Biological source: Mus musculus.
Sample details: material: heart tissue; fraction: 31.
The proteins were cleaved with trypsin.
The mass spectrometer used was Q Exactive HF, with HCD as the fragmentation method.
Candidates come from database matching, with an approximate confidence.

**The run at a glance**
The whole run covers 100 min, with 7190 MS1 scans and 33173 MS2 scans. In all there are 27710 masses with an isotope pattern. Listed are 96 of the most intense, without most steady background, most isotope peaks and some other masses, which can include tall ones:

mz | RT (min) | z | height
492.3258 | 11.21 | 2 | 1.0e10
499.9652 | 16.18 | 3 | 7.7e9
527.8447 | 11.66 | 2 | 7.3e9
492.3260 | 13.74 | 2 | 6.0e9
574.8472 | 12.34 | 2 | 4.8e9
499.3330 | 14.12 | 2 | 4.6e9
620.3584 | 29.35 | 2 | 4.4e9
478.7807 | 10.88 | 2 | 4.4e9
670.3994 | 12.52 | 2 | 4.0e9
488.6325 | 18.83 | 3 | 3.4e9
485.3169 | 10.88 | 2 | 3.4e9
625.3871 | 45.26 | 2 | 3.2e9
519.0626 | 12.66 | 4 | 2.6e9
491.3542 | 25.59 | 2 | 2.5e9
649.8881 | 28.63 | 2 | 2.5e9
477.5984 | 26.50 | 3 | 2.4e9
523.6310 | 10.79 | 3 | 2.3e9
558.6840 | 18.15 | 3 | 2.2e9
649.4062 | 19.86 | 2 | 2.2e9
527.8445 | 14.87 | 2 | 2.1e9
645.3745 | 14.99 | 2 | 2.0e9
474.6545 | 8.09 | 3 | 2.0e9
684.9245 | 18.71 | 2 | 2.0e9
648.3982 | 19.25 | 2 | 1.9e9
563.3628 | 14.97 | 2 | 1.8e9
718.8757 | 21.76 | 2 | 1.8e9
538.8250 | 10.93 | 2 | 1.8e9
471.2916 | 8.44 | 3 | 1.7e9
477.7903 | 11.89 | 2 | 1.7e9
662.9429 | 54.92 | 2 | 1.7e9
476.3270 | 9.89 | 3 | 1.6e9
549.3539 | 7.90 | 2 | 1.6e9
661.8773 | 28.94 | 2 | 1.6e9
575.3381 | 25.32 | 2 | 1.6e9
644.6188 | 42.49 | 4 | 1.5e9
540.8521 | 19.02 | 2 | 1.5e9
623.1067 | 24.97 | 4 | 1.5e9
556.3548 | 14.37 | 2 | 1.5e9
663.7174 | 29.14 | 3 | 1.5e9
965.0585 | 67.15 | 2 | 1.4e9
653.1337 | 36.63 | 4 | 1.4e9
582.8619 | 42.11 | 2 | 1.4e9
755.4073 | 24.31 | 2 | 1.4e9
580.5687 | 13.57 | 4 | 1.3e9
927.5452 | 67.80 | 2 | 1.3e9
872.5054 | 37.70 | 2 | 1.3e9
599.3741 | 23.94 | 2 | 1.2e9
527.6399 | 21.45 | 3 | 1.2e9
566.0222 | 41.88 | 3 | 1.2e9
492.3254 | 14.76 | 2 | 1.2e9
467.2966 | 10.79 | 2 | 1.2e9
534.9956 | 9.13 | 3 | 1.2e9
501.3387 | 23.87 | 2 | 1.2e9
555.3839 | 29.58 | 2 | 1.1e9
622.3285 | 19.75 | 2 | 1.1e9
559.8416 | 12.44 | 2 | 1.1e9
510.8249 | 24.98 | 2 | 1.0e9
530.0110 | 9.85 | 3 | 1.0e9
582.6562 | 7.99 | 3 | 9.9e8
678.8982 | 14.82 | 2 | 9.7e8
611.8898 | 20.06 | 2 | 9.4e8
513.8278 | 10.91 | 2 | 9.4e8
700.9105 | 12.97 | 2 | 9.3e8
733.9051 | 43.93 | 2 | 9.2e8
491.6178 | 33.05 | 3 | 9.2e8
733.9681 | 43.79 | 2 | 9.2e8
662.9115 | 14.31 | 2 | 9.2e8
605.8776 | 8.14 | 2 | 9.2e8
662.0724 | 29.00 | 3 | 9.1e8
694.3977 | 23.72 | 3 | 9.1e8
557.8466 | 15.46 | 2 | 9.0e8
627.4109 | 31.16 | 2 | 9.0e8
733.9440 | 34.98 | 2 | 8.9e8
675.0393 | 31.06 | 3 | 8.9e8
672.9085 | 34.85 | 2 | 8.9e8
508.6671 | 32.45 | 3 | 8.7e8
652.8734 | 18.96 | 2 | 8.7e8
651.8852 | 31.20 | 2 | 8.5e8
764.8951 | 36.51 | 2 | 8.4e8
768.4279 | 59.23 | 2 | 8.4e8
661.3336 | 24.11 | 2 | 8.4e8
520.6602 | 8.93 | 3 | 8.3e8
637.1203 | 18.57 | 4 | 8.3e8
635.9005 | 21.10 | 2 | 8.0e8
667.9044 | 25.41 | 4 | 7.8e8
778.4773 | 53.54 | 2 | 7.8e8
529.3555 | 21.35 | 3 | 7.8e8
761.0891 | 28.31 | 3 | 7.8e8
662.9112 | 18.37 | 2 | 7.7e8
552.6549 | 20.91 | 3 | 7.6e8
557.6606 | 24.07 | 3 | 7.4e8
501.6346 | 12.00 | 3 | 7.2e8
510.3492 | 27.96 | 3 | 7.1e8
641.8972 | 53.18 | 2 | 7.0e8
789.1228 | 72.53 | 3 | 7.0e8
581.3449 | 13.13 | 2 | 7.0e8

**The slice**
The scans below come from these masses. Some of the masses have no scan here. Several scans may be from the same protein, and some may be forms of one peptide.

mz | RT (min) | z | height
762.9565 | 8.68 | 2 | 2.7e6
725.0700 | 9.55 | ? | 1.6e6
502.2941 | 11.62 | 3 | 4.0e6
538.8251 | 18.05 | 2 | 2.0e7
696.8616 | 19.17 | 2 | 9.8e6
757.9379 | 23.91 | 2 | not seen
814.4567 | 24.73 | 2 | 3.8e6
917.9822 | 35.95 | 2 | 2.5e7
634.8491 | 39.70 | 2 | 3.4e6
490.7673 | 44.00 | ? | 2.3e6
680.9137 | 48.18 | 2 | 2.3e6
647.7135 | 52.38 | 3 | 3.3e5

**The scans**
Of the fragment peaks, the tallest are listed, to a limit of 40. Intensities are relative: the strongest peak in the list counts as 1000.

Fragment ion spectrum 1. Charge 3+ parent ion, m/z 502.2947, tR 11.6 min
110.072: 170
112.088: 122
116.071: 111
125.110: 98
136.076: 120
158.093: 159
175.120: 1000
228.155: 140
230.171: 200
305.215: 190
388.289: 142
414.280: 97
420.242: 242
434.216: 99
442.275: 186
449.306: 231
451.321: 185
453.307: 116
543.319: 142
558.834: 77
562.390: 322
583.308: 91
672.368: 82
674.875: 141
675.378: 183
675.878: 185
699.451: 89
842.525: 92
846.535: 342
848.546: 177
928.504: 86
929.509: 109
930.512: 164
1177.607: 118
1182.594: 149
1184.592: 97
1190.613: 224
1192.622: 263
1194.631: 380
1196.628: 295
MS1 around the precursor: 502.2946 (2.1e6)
Assignments: 175.120 = y1 | 543.319 = y6 2+ | 420.242 = b1 | 583.308 = b2 | 558.834 = b4 2+ | 158.093 = y1-NH3 | 112.088 = imm(R-NH3) | 136.076 = imm(Y) | 305.215 = cleaved tag
Putative peptide: (tmtpro)-DYTK(tmtpro)VDR
Estimated confidence: probable

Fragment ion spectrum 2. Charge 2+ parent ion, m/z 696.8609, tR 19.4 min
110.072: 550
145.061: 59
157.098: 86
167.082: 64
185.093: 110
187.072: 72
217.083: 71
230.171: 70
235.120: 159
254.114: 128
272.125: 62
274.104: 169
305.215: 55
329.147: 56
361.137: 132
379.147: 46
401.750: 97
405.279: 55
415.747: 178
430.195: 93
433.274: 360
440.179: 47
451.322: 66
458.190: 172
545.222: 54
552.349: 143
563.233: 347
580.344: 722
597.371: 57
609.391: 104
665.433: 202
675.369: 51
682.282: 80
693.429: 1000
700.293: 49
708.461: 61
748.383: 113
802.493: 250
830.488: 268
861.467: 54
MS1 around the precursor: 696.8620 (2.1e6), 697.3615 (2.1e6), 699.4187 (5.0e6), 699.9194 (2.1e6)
Assignments: 379.147 = y4 | 563.233 = y6 | 700.293 = y7 | 433.274 = b1 | 580.344 = b2 | 693.429 = b3 | 830.488 = b4 | 217.083 = y2-H2O | 274.104 = y3-H2O | 361.137 = y4-H2O | 545.222 = y6-H2O | 682.282 = y7-H2O | 405.279 = a1 | 552.349 = a2 | 665.433 = a3 | 802.493 = a4 | 145.061 = internal-SG | 157.098 = internal-PS-CO | 167.082 = internal-PS-H2O | 185.093 = internal-PS | 187.072 = internal-GE | 235.120 = internal-HP | 254.114 = internal-PSS-H2O | 272.125 = internal-PSS | 329.147 = internal-PSSG | 458.190 = internal-PSSGE | 110.072 = imm(H) | 305.215 = cleaved tag
Putative peptide: (tmtpro)-QFLHPSSGES
Estimated confidence: secure

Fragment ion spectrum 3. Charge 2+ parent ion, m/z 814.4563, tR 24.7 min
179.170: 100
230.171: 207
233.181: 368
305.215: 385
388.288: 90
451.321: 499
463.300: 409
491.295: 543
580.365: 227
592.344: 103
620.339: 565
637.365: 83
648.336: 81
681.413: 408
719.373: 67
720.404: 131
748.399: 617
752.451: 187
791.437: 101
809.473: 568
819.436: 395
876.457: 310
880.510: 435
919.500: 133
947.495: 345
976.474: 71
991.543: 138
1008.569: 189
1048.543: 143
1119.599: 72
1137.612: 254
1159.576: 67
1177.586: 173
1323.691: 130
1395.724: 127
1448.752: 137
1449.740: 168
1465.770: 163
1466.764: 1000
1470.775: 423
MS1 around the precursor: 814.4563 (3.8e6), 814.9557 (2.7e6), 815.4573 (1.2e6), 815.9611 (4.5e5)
Assignments: 451.321 = y1 | 580.365 = y2 | 681.413 = y3 | 752.451 = y4 | 809.473 = y5 | 880.510 = y6 | 1008.569 = y7 | 1137.612 = y8 | 491.295 = b1 | 620.339 = b2 | 748.399 = b3 | 819.436 = b4 | 876.457 = b5 | 947.495 = b6 | 1048.543 = b7 | 1177.586 = b8 | 991.543 = y7-NH3 | 1119.599 = y8-H2O | 1159.576 = b8-H2O | 463.300 = a1 | 592.344 = a2 | 720.404 = a3 | 791.437 = a4 | 919.500 = a6 | 305.215 = cleaved tag
Putative peptide: (tmtpro)-WEQAGATEK(tmtpro)
Estimated confidence: secure

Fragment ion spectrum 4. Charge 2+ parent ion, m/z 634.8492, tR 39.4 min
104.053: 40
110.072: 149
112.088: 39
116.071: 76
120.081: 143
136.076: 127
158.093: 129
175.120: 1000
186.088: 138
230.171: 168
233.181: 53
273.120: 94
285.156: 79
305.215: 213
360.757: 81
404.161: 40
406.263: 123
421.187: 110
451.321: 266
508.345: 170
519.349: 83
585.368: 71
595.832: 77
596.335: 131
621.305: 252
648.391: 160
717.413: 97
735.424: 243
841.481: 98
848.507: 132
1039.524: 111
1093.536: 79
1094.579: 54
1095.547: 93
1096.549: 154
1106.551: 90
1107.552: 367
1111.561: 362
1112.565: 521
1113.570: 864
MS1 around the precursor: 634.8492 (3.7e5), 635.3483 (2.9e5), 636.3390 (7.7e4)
Assignments: 175.120 = y1 | 421.187 = y3 | 621.305 = y5 | 406.263 = b1 | 519.349 = b2 | 648.391 = b3 | 735.424 = b4 | 848.507 = b5 | 1094.579 = b7 | 158.093 = y1-NH3 | 273.120 = y2-NH3 | 404.161 = y3-NH3 | 717.413 = b4-H2O | 104.053 = imm(M) | 112.088 = imm(R-NH3) | 305.215 = cleaved tag
Putative peptide: (tmtpro)-TIESLMDR
Estimated confidence: secure

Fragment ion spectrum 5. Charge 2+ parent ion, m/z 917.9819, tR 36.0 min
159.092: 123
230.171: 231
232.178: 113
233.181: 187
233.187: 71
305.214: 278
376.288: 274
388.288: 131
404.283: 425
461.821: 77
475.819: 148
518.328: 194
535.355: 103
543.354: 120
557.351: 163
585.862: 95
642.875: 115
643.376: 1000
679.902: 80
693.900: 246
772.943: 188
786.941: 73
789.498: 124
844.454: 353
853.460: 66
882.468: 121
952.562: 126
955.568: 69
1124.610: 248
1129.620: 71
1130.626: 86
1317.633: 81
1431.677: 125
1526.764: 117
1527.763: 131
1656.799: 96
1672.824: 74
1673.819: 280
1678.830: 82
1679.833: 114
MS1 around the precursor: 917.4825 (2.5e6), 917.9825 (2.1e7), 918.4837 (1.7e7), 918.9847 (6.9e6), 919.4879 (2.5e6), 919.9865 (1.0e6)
Assignments: 1317.633 = y8 | 1431.677 = y9 | 404.283 = b1 | 518.328 = b2 | 585.862 = b5 2+ | 643.376 = b6 2+ | 693.900 = b7 2+ | 786.941 = b8 2+ | 844.454 = b9 2+ | 376.288 = a1 | 159.092 = imm(W) | 305.214 = cleaved tag
Putative peptide: (tmtpro)-VNK(tmtpro)YGDTWDE
Estimated confidence: secure

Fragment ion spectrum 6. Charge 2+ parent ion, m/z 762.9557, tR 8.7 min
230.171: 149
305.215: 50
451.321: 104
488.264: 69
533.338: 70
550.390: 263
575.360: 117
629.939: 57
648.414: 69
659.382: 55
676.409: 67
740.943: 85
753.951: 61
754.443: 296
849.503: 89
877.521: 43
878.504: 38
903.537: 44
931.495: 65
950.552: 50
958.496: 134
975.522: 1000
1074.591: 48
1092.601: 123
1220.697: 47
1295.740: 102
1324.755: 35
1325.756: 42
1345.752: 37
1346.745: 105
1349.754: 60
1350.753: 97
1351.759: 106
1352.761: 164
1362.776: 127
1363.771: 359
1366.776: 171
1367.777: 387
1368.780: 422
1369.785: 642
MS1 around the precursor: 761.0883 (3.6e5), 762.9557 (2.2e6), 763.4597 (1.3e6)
Assignments: 451.321 = y1 | 550.390 = y2 | 849.503 = y5 | 950.552 = y6 | 575.360 = b2 | 676.409 = b3 | 975.522 = b6 | 488.264 = b6 2+ | 1074.591 = b7 | 659.382 = b3-NH3 | 958.496 = b6-NH3 | 648.414 = a3 | 753.951 = precursor-H2O 2+ | 754.443 = precursor-NH3 2+ | 305.215 = cleaved tag
Putative peptide: (tmtpro)-NRTPSDVK(tmtpro)
Estimated confidence: secure

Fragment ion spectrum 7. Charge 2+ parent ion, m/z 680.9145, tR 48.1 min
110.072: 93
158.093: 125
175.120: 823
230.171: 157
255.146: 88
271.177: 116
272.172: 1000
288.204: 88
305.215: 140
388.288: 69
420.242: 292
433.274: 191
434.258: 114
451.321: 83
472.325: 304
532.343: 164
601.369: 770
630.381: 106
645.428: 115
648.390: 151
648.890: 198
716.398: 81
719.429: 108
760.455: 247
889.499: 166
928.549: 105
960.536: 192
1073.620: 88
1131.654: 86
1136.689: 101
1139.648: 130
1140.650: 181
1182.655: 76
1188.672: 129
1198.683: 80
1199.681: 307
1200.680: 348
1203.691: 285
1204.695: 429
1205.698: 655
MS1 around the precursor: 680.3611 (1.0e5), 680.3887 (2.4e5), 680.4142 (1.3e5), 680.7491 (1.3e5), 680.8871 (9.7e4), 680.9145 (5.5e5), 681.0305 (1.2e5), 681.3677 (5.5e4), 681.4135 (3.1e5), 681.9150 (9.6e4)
Assignments: 175.120 = y1 | 288.204 = y2 | 472.325 = y4 | 601.369 = y5 | 716.398 = y6 | 928.549 = y8 | 433.274 = b1 | 532.343 = b2 | 645.428 = b3 | 760.455 = b4 | 889.499 = b5 | 960.536 = b6 | 1073.620 = b7 | 158.093 = y1-NH3 | 271.177 = y2-NH3 | 305.215 = cleaved tag
Putative peptide: (tmtpro)-QVLDEALLR
Estimated confidence: secure

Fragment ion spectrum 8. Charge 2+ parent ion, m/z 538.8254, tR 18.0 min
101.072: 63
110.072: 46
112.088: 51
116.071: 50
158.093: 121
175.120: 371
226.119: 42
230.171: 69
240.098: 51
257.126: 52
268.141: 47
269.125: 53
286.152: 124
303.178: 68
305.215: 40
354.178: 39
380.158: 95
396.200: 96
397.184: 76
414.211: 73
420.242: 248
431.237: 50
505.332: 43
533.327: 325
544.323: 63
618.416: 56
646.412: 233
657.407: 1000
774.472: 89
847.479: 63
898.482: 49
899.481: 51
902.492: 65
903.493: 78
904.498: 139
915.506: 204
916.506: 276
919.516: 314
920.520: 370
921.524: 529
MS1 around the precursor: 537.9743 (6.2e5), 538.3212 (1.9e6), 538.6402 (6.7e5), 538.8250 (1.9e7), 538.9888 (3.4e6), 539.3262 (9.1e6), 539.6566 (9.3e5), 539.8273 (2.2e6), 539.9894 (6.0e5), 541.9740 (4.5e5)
Assignments: 175.120 = y1 | 431.237 = y4 | 544.323 = y5 | 657.407 = y6 | 420.242 = b1 | 533.327 = b2 | 646.412 = b3 | 158.093 = y1-NH3 | 414.211 = y4-NH3 | 505.332 = a2 | 618.416 = a3 | 257.126 = internal-NAA | 112.088 = imm(R-NH3) | 305.215 = cleaved tag
Putative peptide: (tmtpro)-DIINAAR
Estimated confidence: uncertain

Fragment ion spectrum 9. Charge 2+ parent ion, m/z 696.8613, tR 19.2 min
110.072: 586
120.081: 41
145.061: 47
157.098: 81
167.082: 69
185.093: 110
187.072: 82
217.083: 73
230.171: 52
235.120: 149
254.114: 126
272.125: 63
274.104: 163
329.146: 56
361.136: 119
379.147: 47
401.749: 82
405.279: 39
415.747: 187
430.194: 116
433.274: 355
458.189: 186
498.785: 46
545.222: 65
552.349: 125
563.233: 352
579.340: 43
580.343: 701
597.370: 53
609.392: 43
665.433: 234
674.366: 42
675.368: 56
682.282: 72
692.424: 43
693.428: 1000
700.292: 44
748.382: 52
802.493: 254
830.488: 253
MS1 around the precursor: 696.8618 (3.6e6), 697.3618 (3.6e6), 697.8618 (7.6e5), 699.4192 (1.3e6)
Same precursor as scan 2 and at about the same time. Shared peaks include that scan's b1, b2, b3, b4, y4, y6 and y7.
Assignments: 379.147 = y4 | 563.233 = y6 | 700.292 = y7 | 433.274 = b1 | 580.343 = b2 | 693.428 = b3 | 830.488 = b4 | 217.083 = y2-H2O | 274.104 = y3-H2O | 361.136 = y4-H2O | 545.222 = y6-H2O | 682.282 = y7-H2O | 498.785 = b6-H2O 2+ | 405.279 = a1 | 552.349 = a2 | 665.433 = a3 | 802.493 = a4 | 145.061 = internal-SG | 157.098 = internal-PS-CO | 167.082 = internal-PS-H2O | 185.093 = internal-PS | 187.072 = internal-GE | 235.120 = internal-HP | 254.114 = internal-PSS-H2O | 272.125 = internal-PSS | 329.146 = internal-PSSG | 458.189 = internal-PSSGE | 110.072 = imm(H) | 120.081 = imm(F)
Putative peptide: (tmtpro)-QFLHPSSGES
Estimated confidence: secure

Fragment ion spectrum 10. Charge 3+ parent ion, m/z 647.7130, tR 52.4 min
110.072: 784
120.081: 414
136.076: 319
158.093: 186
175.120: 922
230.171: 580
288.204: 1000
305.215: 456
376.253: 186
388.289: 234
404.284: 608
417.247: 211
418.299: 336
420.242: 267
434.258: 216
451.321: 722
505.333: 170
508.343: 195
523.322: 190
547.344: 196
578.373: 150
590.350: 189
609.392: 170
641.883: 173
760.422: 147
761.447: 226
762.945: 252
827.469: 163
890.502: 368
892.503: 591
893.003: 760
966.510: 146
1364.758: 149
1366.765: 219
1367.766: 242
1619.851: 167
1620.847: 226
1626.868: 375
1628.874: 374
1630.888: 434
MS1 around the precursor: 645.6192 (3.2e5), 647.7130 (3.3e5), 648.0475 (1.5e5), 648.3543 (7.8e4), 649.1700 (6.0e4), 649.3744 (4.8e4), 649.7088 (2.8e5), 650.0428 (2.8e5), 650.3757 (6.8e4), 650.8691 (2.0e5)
Assignments: 175.120 = y1 | 288.204 = y2 | 417.247 = y3 | 760.422 = y6 | 761.447 = y10 2+ | 420.242 = b1 | 641.883 = b6 2+ | 762.945 = b8 2+ | 827.469 = b9 2+ | 158.093 = y1-NH3 | 305.215 = cleaved tag
Putative peptide: (tmtpro)-DSLK(tmtpro)ETIEELR
Estimated confidence: secure

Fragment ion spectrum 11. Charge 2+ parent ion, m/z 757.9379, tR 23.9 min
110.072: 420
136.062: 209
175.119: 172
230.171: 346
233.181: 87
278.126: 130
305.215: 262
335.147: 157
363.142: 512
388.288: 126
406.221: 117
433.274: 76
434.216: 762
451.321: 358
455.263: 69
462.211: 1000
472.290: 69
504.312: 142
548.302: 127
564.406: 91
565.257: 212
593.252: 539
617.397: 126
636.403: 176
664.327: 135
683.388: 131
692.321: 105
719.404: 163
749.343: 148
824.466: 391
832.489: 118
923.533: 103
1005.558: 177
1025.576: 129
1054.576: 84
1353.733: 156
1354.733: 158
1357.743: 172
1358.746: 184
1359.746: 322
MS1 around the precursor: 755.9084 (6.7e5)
Assignments: 175.119 = y1 | 472.290 = y4 | 683.388 = y6 | 1025.576 = y9 | 719.404 = b4 | 832.489 = b5 | 455.263 = y4-NH3 | 305.215 = cleaved tag
Putative peptide: (tmtpro)-GQTQIPNPSLR
Estimated confidence: probable

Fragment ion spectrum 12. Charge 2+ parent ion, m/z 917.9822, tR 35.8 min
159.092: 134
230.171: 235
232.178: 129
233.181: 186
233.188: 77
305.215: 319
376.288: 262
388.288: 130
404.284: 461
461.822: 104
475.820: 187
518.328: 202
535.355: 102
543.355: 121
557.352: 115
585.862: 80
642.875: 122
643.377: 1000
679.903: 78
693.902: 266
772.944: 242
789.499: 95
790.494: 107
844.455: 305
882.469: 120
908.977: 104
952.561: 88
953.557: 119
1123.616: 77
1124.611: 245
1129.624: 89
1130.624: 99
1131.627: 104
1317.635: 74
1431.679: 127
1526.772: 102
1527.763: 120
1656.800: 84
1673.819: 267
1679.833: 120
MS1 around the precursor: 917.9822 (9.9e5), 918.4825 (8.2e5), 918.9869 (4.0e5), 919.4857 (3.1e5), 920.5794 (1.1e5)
Same precursor as scan 5 and at about the same time. The peaks in common include scan 5's b1, b2, b5 2+, b6 2+, b7 2+, b9 2+, y8 and y9.
Assignments: 1317.635 = y8 | 1431.679 = y9 | 404.284 = b1 | 518.328 = b2 | 585.862 = b5 2+ | 643.377 = b6 2+ | 693.902 = b7 2+ | 844.455 = b9 2+ | 376.288 = a1 | 908.977 = precursor-H2O 2+ | 159.092 = imm(W) | 305.215 = cleaved tag
Putative peptide: (tmtpro)-VNK(tmtpro)YGDTWDE
Estimated confidence: secure

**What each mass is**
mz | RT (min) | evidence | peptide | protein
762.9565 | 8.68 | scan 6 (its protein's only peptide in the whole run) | (tmtpro)-NRTPSDVK(tmtpro) | Anp32a (or a close relative) (rests on one peptide)
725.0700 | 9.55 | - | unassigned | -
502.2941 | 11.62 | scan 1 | (tmtpro)-DYTK(tmtpro)VDR | Mat2a (or a close relative)
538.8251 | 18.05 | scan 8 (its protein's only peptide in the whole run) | (tmtpro)-DIINAAR (only a guess) | Scly, if the peptide is right (rests on one peptide)
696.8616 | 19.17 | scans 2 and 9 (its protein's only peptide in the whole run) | (tmtpro)-QFLHPSSGES | Mfn1 (rests on one peptide)
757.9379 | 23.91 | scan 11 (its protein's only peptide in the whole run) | (tmtpro)-GQTQIPNPSLR | Mterf4 (rests on one peptide)
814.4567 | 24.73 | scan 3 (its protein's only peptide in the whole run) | (tmtpro)-WEQAGATEK(tmtpro) | H2-Q4 (rests on one peptide)
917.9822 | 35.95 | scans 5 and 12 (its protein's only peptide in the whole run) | (tmtpro)-VNK(tmtpro)YGDTWDE | Ociad1 (rests on one peptide)
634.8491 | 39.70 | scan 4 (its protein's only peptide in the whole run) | (tmtpro)-TIESLMDR | Mrps6 (rests on one peptide)
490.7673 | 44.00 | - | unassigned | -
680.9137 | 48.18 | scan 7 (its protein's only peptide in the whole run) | (tmtpro)-QVLDEALLR | Rpusd3 (rests on one peptide)
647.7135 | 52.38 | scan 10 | (tmtpro)-DSLK(tmtpro)ETIEELR | Hook3